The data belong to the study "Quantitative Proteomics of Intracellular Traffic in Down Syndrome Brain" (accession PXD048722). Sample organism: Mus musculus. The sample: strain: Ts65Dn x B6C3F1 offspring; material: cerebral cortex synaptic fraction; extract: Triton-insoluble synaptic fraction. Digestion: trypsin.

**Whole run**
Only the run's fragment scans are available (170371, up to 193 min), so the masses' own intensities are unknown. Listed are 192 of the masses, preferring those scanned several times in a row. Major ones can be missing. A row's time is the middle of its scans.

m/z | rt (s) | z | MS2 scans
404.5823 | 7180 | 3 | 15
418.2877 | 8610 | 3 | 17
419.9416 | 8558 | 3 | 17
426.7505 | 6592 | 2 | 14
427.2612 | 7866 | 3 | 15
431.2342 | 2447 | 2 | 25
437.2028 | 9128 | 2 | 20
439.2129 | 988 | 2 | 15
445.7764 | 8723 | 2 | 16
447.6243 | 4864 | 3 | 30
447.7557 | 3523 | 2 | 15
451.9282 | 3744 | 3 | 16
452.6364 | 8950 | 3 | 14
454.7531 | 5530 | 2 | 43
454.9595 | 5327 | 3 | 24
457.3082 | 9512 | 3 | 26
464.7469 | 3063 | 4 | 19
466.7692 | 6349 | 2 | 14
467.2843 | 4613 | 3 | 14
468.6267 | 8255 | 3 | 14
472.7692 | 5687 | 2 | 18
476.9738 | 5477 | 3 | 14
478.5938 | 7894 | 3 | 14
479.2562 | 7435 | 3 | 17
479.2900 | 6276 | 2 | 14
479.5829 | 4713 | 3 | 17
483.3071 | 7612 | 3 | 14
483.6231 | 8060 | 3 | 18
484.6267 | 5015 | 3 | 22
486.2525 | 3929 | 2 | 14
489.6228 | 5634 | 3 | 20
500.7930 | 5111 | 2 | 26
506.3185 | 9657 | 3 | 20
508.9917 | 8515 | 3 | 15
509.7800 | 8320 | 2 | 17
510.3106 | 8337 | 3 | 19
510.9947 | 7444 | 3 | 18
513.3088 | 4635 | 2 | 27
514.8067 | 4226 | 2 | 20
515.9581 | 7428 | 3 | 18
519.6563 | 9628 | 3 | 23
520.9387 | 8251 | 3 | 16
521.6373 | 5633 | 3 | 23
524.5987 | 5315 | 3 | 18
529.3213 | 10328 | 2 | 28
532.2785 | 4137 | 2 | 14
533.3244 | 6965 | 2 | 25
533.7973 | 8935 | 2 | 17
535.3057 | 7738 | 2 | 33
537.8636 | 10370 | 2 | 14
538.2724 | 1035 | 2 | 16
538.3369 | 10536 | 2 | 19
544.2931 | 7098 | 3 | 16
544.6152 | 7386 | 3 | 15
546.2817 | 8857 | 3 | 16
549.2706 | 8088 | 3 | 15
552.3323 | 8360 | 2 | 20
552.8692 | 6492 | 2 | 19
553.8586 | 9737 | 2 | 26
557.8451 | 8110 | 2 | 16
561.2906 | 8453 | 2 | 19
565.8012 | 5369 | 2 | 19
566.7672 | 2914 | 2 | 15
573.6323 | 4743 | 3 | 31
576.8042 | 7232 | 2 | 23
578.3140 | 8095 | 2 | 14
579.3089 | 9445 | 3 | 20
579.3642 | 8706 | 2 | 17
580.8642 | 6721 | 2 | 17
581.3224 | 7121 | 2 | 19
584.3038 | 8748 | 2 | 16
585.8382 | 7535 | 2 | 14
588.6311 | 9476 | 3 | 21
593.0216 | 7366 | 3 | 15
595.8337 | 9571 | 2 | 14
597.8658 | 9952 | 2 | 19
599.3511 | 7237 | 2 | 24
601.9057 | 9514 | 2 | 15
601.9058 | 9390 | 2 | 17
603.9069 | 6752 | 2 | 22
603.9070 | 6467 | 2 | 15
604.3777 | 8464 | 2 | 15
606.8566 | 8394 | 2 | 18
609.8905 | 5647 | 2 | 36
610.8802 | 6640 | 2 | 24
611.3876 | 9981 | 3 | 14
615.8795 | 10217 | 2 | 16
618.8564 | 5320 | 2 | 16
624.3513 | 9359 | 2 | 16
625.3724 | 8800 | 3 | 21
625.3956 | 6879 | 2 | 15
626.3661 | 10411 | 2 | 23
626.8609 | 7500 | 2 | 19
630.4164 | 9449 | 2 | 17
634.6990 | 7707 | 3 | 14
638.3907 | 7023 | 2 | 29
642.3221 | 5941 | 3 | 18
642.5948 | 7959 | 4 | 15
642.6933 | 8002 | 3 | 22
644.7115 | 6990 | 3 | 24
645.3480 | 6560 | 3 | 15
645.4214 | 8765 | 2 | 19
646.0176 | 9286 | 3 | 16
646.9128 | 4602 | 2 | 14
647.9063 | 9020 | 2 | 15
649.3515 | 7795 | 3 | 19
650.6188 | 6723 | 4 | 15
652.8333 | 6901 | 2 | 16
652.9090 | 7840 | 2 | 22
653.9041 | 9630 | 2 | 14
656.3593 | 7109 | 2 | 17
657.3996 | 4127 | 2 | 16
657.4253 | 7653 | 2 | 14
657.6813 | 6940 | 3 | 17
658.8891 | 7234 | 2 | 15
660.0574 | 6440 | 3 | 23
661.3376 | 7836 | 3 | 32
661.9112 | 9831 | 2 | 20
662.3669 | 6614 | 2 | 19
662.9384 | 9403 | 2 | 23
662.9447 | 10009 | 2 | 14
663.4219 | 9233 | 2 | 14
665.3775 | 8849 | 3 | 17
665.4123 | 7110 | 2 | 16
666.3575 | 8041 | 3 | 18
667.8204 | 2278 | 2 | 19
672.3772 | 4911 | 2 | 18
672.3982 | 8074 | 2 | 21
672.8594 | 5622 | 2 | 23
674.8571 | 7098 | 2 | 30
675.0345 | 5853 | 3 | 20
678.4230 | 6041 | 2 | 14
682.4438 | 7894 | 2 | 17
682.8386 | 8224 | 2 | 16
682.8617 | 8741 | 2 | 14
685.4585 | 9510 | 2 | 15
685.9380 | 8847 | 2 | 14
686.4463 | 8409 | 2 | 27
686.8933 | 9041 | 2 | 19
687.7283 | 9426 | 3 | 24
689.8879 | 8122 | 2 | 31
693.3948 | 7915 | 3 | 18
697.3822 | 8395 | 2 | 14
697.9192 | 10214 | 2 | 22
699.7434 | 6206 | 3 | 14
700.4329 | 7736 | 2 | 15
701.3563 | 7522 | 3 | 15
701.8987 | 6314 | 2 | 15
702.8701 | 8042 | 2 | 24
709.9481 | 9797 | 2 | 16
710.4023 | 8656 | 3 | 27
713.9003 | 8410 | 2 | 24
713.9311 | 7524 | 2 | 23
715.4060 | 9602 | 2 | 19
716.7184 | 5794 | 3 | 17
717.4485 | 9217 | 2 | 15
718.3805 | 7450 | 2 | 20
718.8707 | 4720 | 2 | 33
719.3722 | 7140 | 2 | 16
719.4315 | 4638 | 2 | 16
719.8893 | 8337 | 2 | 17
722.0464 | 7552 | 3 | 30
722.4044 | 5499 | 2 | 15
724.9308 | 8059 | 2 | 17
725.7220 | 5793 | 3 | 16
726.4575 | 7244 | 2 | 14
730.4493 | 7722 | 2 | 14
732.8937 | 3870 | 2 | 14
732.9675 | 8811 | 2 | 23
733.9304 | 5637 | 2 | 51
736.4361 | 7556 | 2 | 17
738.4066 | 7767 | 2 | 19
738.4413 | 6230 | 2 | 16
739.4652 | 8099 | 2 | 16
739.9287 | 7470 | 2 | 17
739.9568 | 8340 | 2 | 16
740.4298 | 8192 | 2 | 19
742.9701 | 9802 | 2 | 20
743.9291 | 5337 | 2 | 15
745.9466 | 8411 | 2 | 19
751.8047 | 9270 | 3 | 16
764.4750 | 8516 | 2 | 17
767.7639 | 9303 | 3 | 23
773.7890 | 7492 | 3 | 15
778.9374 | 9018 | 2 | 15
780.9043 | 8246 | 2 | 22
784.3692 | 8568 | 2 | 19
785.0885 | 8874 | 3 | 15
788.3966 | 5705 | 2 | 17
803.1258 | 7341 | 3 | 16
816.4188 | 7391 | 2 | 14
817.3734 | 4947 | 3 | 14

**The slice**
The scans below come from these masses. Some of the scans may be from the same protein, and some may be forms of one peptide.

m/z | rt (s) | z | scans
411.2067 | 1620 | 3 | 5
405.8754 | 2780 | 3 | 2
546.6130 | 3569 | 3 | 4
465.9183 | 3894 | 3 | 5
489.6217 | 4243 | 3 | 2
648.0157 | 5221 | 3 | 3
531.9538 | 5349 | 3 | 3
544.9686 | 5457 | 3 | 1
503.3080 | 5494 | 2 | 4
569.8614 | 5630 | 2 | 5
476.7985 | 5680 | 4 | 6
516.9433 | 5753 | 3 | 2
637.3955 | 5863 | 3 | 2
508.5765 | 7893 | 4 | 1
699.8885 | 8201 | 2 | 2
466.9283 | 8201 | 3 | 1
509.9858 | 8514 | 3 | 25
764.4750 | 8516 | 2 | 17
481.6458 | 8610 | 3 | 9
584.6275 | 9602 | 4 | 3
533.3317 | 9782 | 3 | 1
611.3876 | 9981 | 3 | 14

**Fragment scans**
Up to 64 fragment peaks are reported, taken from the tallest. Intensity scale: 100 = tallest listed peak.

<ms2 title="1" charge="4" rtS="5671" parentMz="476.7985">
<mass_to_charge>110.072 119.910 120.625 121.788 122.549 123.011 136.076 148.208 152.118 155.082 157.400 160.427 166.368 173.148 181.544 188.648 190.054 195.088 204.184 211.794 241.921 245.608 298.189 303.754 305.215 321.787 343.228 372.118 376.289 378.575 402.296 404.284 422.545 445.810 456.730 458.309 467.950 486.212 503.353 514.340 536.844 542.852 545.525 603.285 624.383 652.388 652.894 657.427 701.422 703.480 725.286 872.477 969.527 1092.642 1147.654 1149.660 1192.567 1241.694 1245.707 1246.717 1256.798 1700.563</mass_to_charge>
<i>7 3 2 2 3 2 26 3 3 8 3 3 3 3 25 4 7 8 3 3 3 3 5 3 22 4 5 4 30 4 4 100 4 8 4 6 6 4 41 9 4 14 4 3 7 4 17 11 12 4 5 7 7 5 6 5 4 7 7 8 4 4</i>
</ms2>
Best hit: (+304.21)-VVPGYGHAVLRK(+304.21) (secure, 99%)
Assigned peaks: 445.810: y5(2+); 514.340: y6(2+); 343.228: y6(3+); 542.852: y7(2+); 624.383: y8(2+); 652.894: y9(2+); 701.422: y10(2+); 467.950: y10(3+); 404.284: b1; 503.353: b2; 657.427: b4; 703.480: y3-NH3; 376.289: a1; 155.082: internal-PG; 195.088: internal-GH; 110.072: immonium H; 136.076: immonium Y; 305.215: whole tag

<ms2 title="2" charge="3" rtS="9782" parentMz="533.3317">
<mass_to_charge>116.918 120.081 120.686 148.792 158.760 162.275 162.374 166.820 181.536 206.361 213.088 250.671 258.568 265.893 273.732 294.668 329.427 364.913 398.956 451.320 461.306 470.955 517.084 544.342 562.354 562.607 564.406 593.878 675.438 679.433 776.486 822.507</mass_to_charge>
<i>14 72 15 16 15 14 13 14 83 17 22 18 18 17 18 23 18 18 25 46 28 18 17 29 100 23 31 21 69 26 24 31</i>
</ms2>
Best hit: (+304.21)-GVTLFPDIK(+304.21) (secure, 99%)
Assigned peaks: 451.320: y1; 564.406: y2; 679.433: y3; 776.486: y4; 461.306: b2; 562.354: b3; 675.438: b4; 822.507: b5; 544.342: b3-H2O; 213.088: internal-PD; 120.081: immonium F

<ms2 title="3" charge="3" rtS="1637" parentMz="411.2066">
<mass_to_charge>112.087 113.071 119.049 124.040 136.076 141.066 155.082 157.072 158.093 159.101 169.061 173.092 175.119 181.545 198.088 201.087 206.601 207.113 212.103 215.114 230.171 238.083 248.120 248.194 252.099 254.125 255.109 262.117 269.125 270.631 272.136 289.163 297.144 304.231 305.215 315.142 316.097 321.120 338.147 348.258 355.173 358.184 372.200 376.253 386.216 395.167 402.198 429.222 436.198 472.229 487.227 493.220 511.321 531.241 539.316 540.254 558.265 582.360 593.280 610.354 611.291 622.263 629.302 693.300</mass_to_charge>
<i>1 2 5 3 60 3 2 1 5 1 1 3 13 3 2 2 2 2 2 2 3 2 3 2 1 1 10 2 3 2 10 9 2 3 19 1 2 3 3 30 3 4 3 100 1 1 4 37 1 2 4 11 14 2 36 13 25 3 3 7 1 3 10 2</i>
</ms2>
Best hit: (+304.21)-AYAEGM(+15.99)NR (secure, 99%)
Assigned peaks: 175.119: y1; 289.163: y2; 436.198: y3; 493.220: y4; 622.263: y5; 693.300: y6; 376.253: b1; 539.316: b2; 610.354: b3; 158.093: y1-NH3; 272.136: y2-NH3; 372.200: y3-CH4SO; 429.222: y4-CH4SO; 558.265: y5-CH4SO; 629.302: y6-CH4SO; 338.147: y6-H2O(2+); 348.258: a1; 511.321: a2; 582.360: a3; 173.092: internal-AE-CO; 201.087: internal-AE; 112.087: immonium R-NH3; 136.076: immonium Y; 305.215: whole tag

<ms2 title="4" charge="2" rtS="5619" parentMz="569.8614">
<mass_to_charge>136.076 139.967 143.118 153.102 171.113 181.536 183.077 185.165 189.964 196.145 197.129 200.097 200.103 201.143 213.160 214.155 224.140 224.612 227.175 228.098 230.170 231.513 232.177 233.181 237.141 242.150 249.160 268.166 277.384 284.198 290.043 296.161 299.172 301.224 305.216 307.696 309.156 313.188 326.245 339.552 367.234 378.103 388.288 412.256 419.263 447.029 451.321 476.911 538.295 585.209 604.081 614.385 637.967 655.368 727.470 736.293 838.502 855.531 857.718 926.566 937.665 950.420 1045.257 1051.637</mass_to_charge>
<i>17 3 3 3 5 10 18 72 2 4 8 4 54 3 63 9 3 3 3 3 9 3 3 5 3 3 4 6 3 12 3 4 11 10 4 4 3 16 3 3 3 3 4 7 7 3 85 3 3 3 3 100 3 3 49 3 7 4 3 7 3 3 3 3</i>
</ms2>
Best hit: LVAQLYK(+304.21) (probable, 95%)
Assigned peaks: 451.321: y1; 614.385: y2; 727.470: y3; 855.531: y4; 926.566: y5; 213.160: b2; 284.198: b3; 412.256: b4; 838.502: y4-NH3; 185.165: a2; 143.118: internal-VA-CO; 171.113: internal-VA; 200.103: internal-AQ; 214.155: internal-QL-CO; 242.150: internal-QL; 299.172: internal-VAQ; 313.188: internal-AQL; 136.076: immonium Y; 305.216: whole tag

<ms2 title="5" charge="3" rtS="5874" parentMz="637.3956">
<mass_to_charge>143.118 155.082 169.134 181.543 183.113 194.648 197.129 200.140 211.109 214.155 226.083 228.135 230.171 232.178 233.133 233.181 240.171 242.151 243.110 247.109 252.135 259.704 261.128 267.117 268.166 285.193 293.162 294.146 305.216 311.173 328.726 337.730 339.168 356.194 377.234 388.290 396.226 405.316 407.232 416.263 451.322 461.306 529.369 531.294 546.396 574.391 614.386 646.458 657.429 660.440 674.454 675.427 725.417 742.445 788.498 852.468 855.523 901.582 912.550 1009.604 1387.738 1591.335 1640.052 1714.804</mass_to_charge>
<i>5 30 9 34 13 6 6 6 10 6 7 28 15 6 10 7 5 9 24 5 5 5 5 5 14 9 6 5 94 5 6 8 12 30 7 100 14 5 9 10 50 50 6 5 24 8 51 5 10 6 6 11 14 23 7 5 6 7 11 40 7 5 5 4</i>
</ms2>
Best hit: LNQLK(+304.21)PGLQYK(+304.21) (secure, 99%)
Assigned peaks: 451.322: y1; 614.386: y2; 742.445: y3; 855.523: y4; 912.550: y5; 1009.604: y6; 228.135: b2; 356.194: b3; 901.582: b5; 725.417: y3-NH3; 211.109: b2-NH3; 339.168: b3-NH3; 200.140: a2; 268.166: internal-PGL; 396.226: internal-PGLQ; 674.454: internal-QLK(+304.21); 788.498: internal-NQLK(+304.21); 305.216: whole tag

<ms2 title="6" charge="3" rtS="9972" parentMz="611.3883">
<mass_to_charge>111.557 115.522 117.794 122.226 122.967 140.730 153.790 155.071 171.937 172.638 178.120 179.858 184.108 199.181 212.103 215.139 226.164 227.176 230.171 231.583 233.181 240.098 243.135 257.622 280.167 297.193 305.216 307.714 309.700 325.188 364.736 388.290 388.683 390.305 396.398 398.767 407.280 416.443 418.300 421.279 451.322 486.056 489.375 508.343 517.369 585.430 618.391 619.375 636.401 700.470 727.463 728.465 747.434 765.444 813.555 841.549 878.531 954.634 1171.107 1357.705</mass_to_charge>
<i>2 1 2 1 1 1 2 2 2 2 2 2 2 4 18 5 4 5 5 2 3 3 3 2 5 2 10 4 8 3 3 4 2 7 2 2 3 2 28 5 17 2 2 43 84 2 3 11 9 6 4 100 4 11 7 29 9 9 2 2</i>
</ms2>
Best hit: (+304.21)-IVPNILLEQGK(+304.21) (secure, 99%)
Assigned peaks: 451.322: y1; 226.164: y1(2+); 508.343: y2; 636.401: y3; 765.444: y4; 878.531: y5; 418.300: b1; 517.369: b2; 728.465: b4; 841.549: b5; 954.634: b6; 618.391: y3-H2O; 619.375: y3-NH3; 747.434: y4-H2O; 390.305: a1; 489.375: a2; 700.470: a4; 813.555: a5; 184.108: internal-PN-CO; 199.181: internal-IL-CO; 212.103: internal-PN; 215.139: internal-LE-CO; 227.176: internal-IL; 243.135: internal-LE; 325.188: internal-PNI; 305.216: whole tag

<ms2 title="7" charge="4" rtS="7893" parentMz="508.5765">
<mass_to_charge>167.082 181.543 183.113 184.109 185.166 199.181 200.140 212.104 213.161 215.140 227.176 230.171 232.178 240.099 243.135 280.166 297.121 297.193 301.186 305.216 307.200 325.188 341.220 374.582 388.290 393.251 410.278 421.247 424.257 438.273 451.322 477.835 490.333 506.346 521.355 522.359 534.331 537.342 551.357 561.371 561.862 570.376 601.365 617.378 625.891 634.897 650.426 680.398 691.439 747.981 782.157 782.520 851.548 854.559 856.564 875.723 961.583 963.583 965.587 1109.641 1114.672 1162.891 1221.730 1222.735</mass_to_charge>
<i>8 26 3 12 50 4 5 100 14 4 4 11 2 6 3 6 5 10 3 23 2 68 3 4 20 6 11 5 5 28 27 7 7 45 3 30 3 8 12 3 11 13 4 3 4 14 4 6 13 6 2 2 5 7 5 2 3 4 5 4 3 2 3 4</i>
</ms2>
Best hit: IVPNILLEQGK(+304.21)AK(+304.21) (secure, 99%)
Assigned peaks: 451.322: y1; 522.359: y2; 477.835: y3(2+); 506.346: y4(2+); 570.376: y5(2+); 634.897: y6(2+); 691.439: y7(2+); 747.981: y8(2+); 213.161: b2; 424.257: b4; 537.342: b5; 650.426: b6; 561.862: y5-NH3(2+); 625.891: y6-H2O(2+); 185.166: a2; 325.188: internal-PNI; 341.220: internal-NIL; 438.273: internal-PNIL; 551.357: internal-PNILL; 561.371: internal-GK(+304.21)A; 680.398: internal-PNILLE; 305.216: whole tag

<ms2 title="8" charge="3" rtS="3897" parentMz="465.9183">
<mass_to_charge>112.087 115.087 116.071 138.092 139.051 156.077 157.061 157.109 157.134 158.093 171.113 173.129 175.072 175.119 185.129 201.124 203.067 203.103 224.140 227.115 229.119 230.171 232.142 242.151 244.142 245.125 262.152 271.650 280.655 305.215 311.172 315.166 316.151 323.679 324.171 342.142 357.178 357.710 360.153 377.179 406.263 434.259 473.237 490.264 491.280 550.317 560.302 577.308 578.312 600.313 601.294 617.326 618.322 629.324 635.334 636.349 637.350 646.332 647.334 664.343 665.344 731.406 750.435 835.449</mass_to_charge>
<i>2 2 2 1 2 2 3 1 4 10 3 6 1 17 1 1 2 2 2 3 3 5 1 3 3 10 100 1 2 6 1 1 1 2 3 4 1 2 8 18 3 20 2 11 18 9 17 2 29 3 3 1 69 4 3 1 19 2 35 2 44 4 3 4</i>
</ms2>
Best hit: (+304.21)-EGSSIGAIDSR (secure, 99%)
Assigned peaks: 175.119: y1; 262.152: y2; 377.179: y3; 490.264: y4; 618.322: y6; 731.406: y7; 434.259: b1; 491.280: b2; 578.312: b3; 665.344: b4; 835.449: b6; 157.109: y1-H2O; 158.093: y1-NH3; 244.142: y2-H2O; 245.125: y2-NH3; 360.153: y3-NH3; 473.237: y4-NH3; 600.313: y6-H2O; 601.294: y6-NH3; 560.302: b3-H2O; 647.334: b4-H2O; 406.263: a1; 550.317: a3; 637.350: a4; 157.061: internal-SS-H2O; 157.134: internal-AI-CO; 171.113: internal-IG; 173.129: internal-SI-CO; 175.072: internal-SS; 185.129: internal-AI; 201.124: internal-SI; 203.067: internal-DS; 229.119: internal-ID; 242.151: internal-IGA; 316.151: internal-IDS; 357.178: internal-GAID; 112.087: immonium R-NH3; 305.215: whole tag

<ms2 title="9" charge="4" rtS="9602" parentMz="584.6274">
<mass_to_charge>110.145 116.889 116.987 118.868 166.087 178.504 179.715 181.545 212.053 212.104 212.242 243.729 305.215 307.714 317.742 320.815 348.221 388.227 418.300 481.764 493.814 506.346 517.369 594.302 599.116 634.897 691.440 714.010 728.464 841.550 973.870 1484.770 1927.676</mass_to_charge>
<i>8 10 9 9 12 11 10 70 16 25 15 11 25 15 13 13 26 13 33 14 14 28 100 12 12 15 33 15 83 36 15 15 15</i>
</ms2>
Relative to scan 7, the neutral mass is about 304.20 Da heavier. The peaks in common include that scan's y4(2+), y6(2+) and y7(2+). Moved by the same mass: that scan's b2 to 517.369, b4 to 728.464, b5 to 841.550.
Best hit: (+304.21)-IVPNILLEQGK(+304.21)AK(+304.21) (secure, 99%)
Assigned peaks: 506.346: y4(2+); 634.897: y6(2+); 691.440: y7(2+); 418.300: b1; 517.369: b2; 728.464: b4; 841.550: b5; 212.104: internal-PN; 305.215: whole tag

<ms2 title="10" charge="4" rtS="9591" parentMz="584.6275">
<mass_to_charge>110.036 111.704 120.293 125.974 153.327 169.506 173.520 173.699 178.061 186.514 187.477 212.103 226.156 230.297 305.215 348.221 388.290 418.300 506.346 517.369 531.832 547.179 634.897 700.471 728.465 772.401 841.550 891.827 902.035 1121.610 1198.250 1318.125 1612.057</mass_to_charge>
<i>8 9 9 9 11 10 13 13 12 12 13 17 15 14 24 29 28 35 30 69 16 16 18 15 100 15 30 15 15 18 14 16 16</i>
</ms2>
The same precursor as scan 9 and at about the same time. The peaks in common include that scan's b1, b2, b4, b5, y4(2+) and y6(2+).
Best hit: (+304.21)-IVPNILLEQGK(+304.21)AK(+304.21) (secure, 99%)
Assigned peaks: 506.346: y4(2+); 634.897: y6(2+); 418.300: b1; 517.369: b2; 728.465: b4; 841.550: b5; 700.471: a4; 212.103: internal-PN; 305.215: whole tag

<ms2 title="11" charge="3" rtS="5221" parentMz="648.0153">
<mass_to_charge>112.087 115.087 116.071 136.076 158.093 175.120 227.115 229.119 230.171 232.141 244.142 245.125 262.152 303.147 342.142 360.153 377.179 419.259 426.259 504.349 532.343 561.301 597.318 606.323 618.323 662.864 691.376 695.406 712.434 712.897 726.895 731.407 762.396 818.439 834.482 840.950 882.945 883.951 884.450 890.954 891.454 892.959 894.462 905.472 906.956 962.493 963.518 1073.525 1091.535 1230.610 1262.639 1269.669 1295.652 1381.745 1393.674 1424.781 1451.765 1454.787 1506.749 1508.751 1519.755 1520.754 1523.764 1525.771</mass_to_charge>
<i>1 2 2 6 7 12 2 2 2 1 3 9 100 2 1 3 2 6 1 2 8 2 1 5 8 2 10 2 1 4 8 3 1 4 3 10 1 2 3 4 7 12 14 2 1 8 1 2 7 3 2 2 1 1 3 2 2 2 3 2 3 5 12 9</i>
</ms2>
Against scan 8, this peptide measures about 546.29 Da heavier. Shared peaks include scan 8's y1, y2, y3, y6 and y7. Moved by the same mass: scan 8's b6 to 1381.745 (b10 here).
Best hit: (+304.21)-NLYREGSSIGAIDSR (secure, 99%)
Assigned peaks: 175.120: y1; 262.152: y2; 377.179: y3; 561.301: y5; 618.323: y6; 731.407: y7; 818.439: y8; 905.472: y9; 962.493: y10; 1091.535: y11; 762.396: y14(2+); 419.259: b1; 532.343: b2; 695.406: b3; 426.259: b4(2+); 606.323: b8(2+); 662.864: b9(2+); 1381.745: b10; 691.376: b10(2+); 726.895: b11(2+); 840.950: b13(2+); 158.093: y1-NH3; 244.142: y2-H2O; 245.125: y2-NH3; 360.153: y3-NH3; 1073.525: y11-H2O; 1230.610: y12-NH3; 1393.674: y13-NH3; 1506.749: y14-NH3; 834.482: b4-NH3; 963.518: b5-NH3; 597.318: b8-H2O(2+); 504.349: a2; 229.119: internal-ID; 112.087: immonium R-NH3; 136.076: immonium Y

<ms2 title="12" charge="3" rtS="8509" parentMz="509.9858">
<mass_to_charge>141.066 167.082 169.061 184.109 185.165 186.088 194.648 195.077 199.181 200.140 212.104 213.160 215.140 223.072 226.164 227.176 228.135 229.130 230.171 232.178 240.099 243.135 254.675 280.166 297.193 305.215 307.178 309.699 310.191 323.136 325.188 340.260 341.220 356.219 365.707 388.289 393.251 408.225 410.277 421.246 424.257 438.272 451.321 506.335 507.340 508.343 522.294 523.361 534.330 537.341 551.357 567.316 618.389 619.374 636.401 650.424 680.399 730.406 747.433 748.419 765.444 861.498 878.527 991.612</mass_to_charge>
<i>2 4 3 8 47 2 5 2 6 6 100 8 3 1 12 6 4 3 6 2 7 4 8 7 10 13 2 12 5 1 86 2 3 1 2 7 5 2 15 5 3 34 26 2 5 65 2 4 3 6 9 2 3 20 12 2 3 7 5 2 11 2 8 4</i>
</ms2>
Relative to scan 6, this peptide measures about 304.21 Da lighter. The peaks in common include that scan's y1, y1(2+), y2, y3, y4 and y5. Shifted by that mass: that scan's b2 to 213.160, b4 to 424.257, b5 to 537.341, b6 to 650.424.
Best hit: IVPNILLEQGK(+304.21) (secure, 99%)
Assigned peaks: 451.321: y1; 226.164: y1(2+); 508.343: y2; 254.675: y2(2+); 636.401: y3; 765.444: y4; 878.527: y5; 991.612: y6; 213.160: b2; 424.257: b4; 537.341: b5; 650.424: b6; 618.389: y3-H2O; 619.374: y3-NH3; 310.191: y3-NH3(2+); 747.433: y4-H2O; 748.419: y4-NH3; 861.498: y5-NH3; 185.165: a2; 325.188: internal-PNI; 340.260: internal-ILL; 341.220: internal-NIL; 356.219: internal-LLE; 438.272: internal-PNIL; 551.357: internal-PNILL; 680.399: internal-PNILLE; 305.215: whole tag

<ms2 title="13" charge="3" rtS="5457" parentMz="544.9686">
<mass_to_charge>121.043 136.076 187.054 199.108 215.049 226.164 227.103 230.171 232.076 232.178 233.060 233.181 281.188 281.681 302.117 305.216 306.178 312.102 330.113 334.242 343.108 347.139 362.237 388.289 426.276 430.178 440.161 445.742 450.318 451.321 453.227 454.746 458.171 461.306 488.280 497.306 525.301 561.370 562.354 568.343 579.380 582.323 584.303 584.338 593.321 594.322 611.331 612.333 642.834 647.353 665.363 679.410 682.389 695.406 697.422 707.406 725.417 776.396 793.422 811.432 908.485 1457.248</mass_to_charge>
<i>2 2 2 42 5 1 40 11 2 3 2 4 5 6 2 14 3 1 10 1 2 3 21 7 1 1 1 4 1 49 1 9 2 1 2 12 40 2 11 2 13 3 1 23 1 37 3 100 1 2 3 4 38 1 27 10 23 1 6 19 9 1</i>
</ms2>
Best hit: (+304.21)-GYSIPECQK(+304.21) (secure, 99%)
Assigned peaks: 451.321: y1; 226.164: y1(2+); 579.380: y2; 682.389: y3; 811.432: y4; 908.485: y5; 454.746: y5(2+); 362.237: b1; 525.301: b2; 612.333: b3; 725.417: b4; 561.370: y2-H2O; 562.354: y2-NH3; 281.681: y2-NH3(2+); 665.363: y3-NH3; 793.422: y4-H2O; 445.742: y5-H2O(2+); 594.322: b3-H2O; 707.406: b4-H2O; 334.242: a1; 497.306: a2; 584.338: a3; 697.422: a4; 199.108: internal-PE-CO; 215.049: internal-EC-H2O; 227.103: internal-PE; 232.076: internal-CQ; 233.060: internal-EC; 312.102: internal-PEC-H2O; 330.113: internal-PEC; 458.171: internal-PECQ; 136.076: immonium Y; 305.216: whole tag

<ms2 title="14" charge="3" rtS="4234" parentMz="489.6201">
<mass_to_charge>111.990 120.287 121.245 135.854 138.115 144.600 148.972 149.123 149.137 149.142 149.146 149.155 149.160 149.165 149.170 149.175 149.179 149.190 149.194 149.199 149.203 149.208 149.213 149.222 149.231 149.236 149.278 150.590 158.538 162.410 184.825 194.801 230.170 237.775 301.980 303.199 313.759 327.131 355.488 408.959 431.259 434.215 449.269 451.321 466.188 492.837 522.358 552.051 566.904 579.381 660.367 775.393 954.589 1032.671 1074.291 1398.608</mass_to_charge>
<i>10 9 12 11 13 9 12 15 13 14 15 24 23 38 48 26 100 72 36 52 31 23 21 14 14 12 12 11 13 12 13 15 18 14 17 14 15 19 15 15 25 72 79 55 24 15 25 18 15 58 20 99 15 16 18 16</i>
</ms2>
Best hit: (+304.21)-GSPGGDLGAK(+304.21) (secure, 99%)
Assigned peaks: 451.321: y1; 522.358: y2; 579.381: y3; 449.269: b2; 660.367: b5; 775.393: b6; 431.259: b2-H2O; 327.131: internal-PGGD

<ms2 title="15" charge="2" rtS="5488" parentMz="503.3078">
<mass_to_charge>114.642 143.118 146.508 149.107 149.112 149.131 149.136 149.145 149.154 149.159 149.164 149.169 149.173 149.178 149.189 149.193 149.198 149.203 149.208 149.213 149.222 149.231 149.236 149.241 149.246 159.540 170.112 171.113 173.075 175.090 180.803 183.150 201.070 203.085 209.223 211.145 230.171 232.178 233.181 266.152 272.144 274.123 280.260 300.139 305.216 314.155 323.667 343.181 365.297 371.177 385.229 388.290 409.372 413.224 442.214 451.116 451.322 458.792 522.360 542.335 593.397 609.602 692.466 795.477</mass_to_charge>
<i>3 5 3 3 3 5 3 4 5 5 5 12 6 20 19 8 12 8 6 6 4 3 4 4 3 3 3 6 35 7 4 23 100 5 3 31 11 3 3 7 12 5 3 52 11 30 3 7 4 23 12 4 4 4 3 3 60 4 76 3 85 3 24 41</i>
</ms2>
Best hit: LPCVAAK(+304.21) (probable, 95%)
Assigned peaks: 451.322: y1; 522.360: y2; 593.397: y3; 692.466: y4; 795.477: y5; 211.145: b2; 314.155: b3; 413.224: b4; 183.150: a2; 385.229: a4; 143.118: internal-VA-CO; 171.113: internal-VA; 173.075: internal-PC-CO; 175.090: internal-CV-CO; 201.070: internal-PC; 203.085: internal-CV; 274.123: internal-CVA; 300.139: internal-PCV; 371.177: internal-PCVA; 442.214: internal-PCVAA; 305.216: whole tag

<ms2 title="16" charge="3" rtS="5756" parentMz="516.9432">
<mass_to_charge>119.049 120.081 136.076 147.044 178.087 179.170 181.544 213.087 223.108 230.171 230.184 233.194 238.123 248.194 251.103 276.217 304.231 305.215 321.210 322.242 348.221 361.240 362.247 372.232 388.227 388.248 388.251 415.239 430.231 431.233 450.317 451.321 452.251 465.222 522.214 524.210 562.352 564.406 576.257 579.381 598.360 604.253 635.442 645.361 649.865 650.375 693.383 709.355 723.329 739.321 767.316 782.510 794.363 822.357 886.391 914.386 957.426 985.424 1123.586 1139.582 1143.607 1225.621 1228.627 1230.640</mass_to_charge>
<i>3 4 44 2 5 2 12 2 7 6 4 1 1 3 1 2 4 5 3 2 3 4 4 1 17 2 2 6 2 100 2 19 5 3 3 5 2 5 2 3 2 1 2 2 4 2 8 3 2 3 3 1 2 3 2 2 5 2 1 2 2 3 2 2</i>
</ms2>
Best hit: YSCQREFALK(+304.21) (secure, 99%)
Assigned peaks: 451.321: y1; 564.406: y2; 635.442: y3; 782.510: y4; 598.360: y7(2+); 649.865: y8(2+); 693.383: y9(2+); 251.103: b2; 767.316: b6; 914.386: b7; 985.424: b8; 223.108: a2; 739.321: a6; 886.391: a7; 957.426: a8; 120.081: immonium F; 136.076: immonium Y; 305.215: whole tag

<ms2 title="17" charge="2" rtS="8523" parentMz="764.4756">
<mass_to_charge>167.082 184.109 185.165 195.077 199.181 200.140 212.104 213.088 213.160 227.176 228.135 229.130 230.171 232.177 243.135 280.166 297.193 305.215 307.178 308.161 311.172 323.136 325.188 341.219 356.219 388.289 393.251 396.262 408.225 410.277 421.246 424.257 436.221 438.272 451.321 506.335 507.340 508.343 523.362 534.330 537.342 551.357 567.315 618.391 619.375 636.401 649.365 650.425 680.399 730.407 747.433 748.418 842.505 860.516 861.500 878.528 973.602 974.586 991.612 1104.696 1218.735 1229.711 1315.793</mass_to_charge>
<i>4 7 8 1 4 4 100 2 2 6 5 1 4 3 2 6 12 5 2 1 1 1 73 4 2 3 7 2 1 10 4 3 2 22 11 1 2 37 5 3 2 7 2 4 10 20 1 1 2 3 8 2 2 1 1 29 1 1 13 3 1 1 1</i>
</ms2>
Same neutral mass as scan 12, at another charge and at about the same time. Shared peaks include scan 12's b4, b5, b6, y1, y2, y3, y5 and y6.
Best hit: IVPNILLEQGK(+304.21) (secure, 99%)
Assigned peaks: 451.321: y1; 508.343: y2; 636.401: y3; 878.528: y5; 991.612: y6; 1104.696: y7; 1218.735: y8; 1315.793: y9; 213.160: b2; 424.257: b4; 537.342: b5; 650.425: b6; 618.391: y3-H2O; 619.375: y3-NH3; 747.433: y4-H2O; 748.418: y4-NH3; 860.516: y5-H2O; 861.500: y5-NH3; 973.602: y6-H2O; 974.586: y6-NH3; 185.165: a2; 396.262: a4; 311.172: internal-VPN; 325.188: internal-PNI; 341.219: internal-NIL; 356.219: internal-LLE; 438.272: internal-PNIL; 551.357: internal-PNILL; 680.399: internal-PNILLE; 305.215: whole tag

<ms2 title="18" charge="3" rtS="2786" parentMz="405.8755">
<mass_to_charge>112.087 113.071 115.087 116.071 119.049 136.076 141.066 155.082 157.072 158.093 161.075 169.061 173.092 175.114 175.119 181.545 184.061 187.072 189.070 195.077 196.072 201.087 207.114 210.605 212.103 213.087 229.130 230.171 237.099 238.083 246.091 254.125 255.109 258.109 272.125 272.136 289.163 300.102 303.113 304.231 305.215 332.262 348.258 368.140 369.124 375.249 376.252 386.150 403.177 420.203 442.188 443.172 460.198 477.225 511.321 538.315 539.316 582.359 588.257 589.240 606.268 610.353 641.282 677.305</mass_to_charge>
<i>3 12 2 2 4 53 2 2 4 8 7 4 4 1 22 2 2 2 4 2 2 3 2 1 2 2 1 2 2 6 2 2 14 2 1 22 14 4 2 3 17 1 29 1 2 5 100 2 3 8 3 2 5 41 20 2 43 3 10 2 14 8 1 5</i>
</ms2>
Compared with scan 3, the neutral mass is about 15.99 Da lighter. Shared peaks include that scan's b1, b2, b3, y1 and y2. Shifted by that mass: scan 3's y3 to 420.203, y4 to 477.225, y5 to 606.268, y6 to 677.305.
Best hit: (+304.21)-AYAEGMNR (secure, 99%)
Assigned peaks: 175.119: y1; 289.163: y2; 420.203: y3; 210.605: y3(2+); 477.225: y4; 606.268: y5; 677.305: y6; 376.252: b1; 539.316: b2; 610.353: b3; 158.093: y1-NH3; 272.136: y2-NH3; 403.177: y3-NH3; 460.198: y4-NH3; 588.257: y5-H2O; 589.240: y5-NH3; 348.258: a1; 511.321: a2; 582.359: a3; 161.075: internal-GM-CO; 169.061: internal-EG-H2O; 173.092: internal-AE-CO; 187.072: internal-EG; 189.070: internal-GM; 201.087: internal-AE; 246.091: internal-MN; 258.109: internal-AEG; 303.113: internal-GMN; 112.087: immonium R-NH3; 136.076: immonium Y; 305.215: whole tag

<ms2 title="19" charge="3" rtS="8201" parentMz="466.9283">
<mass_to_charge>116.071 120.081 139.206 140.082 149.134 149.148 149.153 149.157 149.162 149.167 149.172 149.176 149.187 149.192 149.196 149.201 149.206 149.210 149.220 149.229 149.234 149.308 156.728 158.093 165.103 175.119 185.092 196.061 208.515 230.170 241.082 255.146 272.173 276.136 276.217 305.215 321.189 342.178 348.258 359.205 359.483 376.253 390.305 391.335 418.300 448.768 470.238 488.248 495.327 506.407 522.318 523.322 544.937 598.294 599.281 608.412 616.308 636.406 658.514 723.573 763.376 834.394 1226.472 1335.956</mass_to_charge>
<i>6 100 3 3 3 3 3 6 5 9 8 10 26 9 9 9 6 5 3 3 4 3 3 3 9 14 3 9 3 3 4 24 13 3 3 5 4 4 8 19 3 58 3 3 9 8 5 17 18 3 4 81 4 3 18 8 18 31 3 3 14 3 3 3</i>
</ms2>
Best hit: (+304.21)-AFLFQESPR (secure, 99%)
Assigned peaks: 175.119: y1; 272.173: y2; 359.205: y3; 488.248: y4; 616.308: y5; 763.376: y6; 376.253: b1; 523.322: b2; 636.406: b3; 158.093: y1-NH3; 255.146: y2-NH3; 342.178: y3-NH3; 470.238: y4-H2O; 598.294: y5-H2O; 599.281: y5-NH3; 348.258: a1; 495.327: a2; 608.412: a3; 185.092: internal-SP; 276.136: internal-FQ; 120.081: immonium F; 305.215: whole tag

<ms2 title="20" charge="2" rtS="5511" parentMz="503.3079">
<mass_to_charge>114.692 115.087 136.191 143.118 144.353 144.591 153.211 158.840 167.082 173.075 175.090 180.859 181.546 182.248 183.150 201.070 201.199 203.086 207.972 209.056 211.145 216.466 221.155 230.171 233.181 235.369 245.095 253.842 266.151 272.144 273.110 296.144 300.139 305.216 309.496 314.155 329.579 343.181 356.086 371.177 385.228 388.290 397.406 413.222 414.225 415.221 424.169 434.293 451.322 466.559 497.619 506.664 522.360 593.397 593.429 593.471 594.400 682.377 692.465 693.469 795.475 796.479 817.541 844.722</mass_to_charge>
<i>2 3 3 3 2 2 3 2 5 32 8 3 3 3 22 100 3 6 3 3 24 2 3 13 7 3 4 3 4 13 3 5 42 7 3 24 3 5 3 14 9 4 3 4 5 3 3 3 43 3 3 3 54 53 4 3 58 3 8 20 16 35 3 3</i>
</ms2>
Same precursor as scan 15 and at about the same time. Shared peaks include that scan's b2, b3, b4, y1, y2, y3, y4 and y5.
Best hit: LPCVAAK(+304.21) (probable, 95%)
Assigned peaks: 451.322: y1; 522.360: y2; 593.397: y3; 692.465: y4; 795.475: y5; 211.145: b2; 314.155: b3; 413.222: b4; 434.293: y1-NH3; 296.144: b3-H2O; 183.150: a2; 385.228: a4; 300.139: internal-PCV; 371.177: internal-PCVA; 305.216: whole tag

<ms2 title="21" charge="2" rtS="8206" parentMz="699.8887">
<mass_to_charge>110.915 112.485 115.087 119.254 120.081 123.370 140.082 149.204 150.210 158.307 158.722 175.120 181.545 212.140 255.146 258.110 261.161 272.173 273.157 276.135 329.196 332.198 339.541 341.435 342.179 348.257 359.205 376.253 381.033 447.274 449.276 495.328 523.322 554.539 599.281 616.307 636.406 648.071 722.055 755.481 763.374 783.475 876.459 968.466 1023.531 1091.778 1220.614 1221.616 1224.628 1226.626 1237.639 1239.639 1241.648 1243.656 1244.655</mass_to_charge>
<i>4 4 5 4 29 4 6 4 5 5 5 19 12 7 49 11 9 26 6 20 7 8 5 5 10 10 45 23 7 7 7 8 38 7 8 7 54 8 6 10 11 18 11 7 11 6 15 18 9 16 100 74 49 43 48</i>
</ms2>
The same neutral mass as scan 19, at another charge and at about the same time. Shared peaks include scan 19's b1, b2, b3, y1, y2, y3, y5 and y6.
Best hit: (+304.21)-AFLFQESPR (secure, 99%)
Assigned peaks: 175.120: y1; 272.173: y2; 359.205: y3; 616.307: y5; 763.374: y6; 876.459: y7; 1023.531: y8; 376.253: b1; 523.322: b2; 636.406: b3; 783.475: b4; 255.146: y2-NH3; 342.179: y3-NH3; 599.281: y5-NH3; 348.257: a1; 495.328: a2; 755.481: a4; 120.081: immonium F

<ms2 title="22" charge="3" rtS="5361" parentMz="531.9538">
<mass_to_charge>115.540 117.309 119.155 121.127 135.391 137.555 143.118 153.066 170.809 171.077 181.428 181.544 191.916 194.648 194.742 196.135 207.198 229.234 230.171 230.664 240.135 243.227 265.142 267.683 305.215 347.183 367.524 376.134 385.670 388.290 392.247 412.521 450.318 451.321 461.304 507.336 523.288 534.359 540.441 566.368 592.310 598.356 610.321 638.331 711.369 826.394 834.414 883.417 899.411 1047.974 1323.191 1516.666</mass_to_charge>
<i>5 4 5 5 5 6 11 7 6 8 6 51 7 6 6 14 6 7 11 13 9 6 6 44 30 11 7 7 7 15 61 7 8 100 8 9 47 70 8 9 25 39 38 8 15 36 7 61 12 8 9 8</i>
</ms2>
Best hit: (+304.21)-SMSTDGLM(+15.99)K(+304.21) (secure, 99%)
Assigned peaks: 451.321: y1; 598.356: y2; 392.247: b1; 523.288: b2; 610.321: b3; 711.369: b4; 826.394: b5; 883.417: b6; 534.359: y2-CH4SO; 592.310: b3-H2O; 305.215: whole tag

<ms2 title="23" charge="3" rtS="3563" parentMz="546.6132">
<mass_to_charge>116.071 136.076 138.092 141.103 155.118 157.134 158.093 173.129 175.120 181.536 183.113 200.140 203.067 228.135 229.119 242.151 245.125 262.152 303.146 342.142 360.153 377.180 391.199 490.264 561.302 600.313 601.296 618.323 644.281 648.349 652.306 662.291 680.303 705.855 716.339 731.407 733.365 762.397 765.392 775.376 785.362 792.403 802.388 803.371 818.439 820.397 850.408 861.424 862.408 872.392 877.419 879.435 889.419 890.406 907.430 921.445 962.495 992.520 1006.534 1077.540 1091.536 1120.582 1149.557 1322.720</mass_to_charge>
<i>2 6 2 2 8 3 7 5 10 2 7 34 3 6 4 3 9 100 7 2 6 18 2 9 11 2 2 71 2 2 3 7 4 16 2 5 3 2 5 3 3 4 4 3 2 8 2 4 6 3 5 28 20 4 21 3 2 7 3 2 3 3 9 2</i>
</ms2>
Compared with scan 11, this peptide measures about 304.21 Da lighter. The peaks in common include that scan's y3, y5, y6, y7, y8, y10, y11 and y14(2+). Shifted by that mass: scan 11's b2 to 228.135, b3 to 391.199, b10 to 1077.540.
Best hit: NLYREGSSIGAIDSR (secure, 99%)
Assigned peaks: 175.120: y1; 262.152: y2; 377.180: y3; 490.264: y4; 561.302: y5; 618.323: y6; 731.407: y7; 818.439: y8; 962.495: y10; 1091.536: y11; 705.855: y13(2+); 762.397: y14(2+); 228.135: b2; 391.199: b3; 733.365: b6; 820.397: b7; 907.430: b8; 1077.540: b10; 158.093: y1-NH3; 245.125: y2-NH3; 360.153: y3-NH3; 600.313: y6-H2O; 601.296: y6-NH3; 716.339: b6-NH3; 802.388: b7-H2O; 803.371: b7-NH3; 889.419: b8-H2O; 890.406: b8-NH3; 200.140: a2; 792.403: a7; 879.435: a8; 203.067: internal-DS; 229.119: internal-ID; 242.151: internal-IGA; 136.076: immonium Y

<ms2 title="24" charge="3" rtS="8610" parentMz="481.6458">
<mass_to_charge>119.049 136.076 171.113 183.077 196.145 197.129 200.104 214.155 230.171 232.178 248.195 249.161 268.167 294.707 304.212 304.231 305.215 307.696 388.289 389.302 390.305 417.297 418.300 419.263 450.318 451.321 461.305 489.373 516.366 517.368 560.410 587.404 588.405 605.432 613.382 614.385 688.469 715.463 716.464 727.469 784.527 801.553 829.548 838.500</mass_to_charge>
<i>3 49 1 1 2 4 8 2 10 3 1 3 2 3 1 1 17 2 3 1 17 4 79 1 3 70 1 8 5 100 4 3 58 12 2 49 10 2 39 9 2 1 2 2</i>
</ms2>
Against scan 4, the neutral mass is about 304.21 Da heavier. Recurring here: scan 4's y1, y2 and y3. Moved by the same mass: scan 4's b2 to 517.368, b3 to 588.405, b4 to 716.464.
Best hit: (+304.21)-LVAQLYK(+304.21) (secure, 99%)
Assigned peaks: 451.321: y1; 614.385: y2; 307.696: y2(2+); 727.469: y3; 418.300: b1; 517.368: b2; 588.405: b3; 716.464: b4; 829.548: b5; 838.500: y4-NH3; 390.305: a1; 489.373: a2; 560.410: a3; 688.469: a4; 801.553: a5; 171.113: internal-VA; 200.104: internal-AQ; 136.076: immonium Y; 305.215: whole tag

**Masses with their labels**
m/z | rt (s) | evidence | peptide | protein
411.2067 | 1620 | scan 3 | (+304.21)-AYAEGM(+15.99)NR | Cs
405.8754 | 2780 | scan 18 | (+304.21)-AYAEGMNR | Cs
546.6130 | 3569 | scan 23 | NLYREGSSIGAIDSR | Cs
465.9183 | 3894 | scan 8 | (+304.21)-EGSSIGAIDSR | Cs
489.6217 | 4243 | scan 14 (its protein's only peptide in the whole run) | (+304.21)-GSPGGDLGAK(+304.21) | Nmt2 (rests on one peptide)
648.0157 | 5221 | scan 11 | (+304.21)-NLYREGSSIGAIDSR | Cs
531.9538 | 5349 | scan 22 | (+304.21)-SMSTDGLM(+15.99)K(+304.21) | Cs
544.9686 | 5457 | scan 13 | (+304.21)-GYSIPECQK(+304.21) | Cs
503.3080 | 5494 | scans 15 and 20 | LPCVAAK(+304.21) | Cs
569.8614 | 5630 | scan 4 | LVAQLYK(+304.21) | Cs
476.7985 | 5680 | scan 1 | (+304.21)-VVPGYGHAVLRK(+304.21) | Cs
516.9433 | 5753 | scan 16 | YSCQREFALK(+304.21) | Cs
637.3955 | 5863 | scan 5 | LNQLK(+304.21)PGLQYK(+304.21) | Ilf3
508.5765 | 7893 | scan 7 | IVPNILLEQGK(+304.21)AK(+304.21) | Cs
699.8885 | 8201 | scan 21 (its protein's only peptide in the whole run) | (+304.21)-AFLFQESPR | Nell2 (rests on one peptide)
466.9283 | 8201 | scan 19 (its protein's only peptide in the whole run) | (+304.21)-AFLFQESPR | Nell2 (rests on one peptide)
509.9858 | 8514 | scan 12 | IVPNILLEQGK(+304.21) | Cs
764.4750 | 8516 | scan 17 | IVPNILLEQGK(+304.21) | Cs
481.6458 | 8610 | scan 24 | (+304.21)-LVAQLYK(+304.21) | Cs
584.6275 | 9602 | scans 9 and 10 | (+304.21)-IVPNILLEQGK(+304.21)AK(+304.21) | Cs
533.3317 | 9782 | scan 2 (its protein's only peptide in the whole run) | (+304.21)-GVTLFPDIK(+304.21) | Clstn2 (rests on one peptide)
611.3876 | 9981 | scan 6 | (+304.21)-IVPNILLEQGK(+304.21) | Cs

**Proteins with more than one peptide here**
- Scans 1, 3, 4, 6, 7, 8, 9, 10, 11, 12, 13, 15, 16, 17, 18, 20, 22, 23 and 24: 11 peptides of Citrate synthase, mitochondrial (Cs, Q9CZU6). These scans cover residues 95-103, 184-191, 209-215, 219-233, 341-352, 357-366, 376-395 and 451-459 of its 464 residues.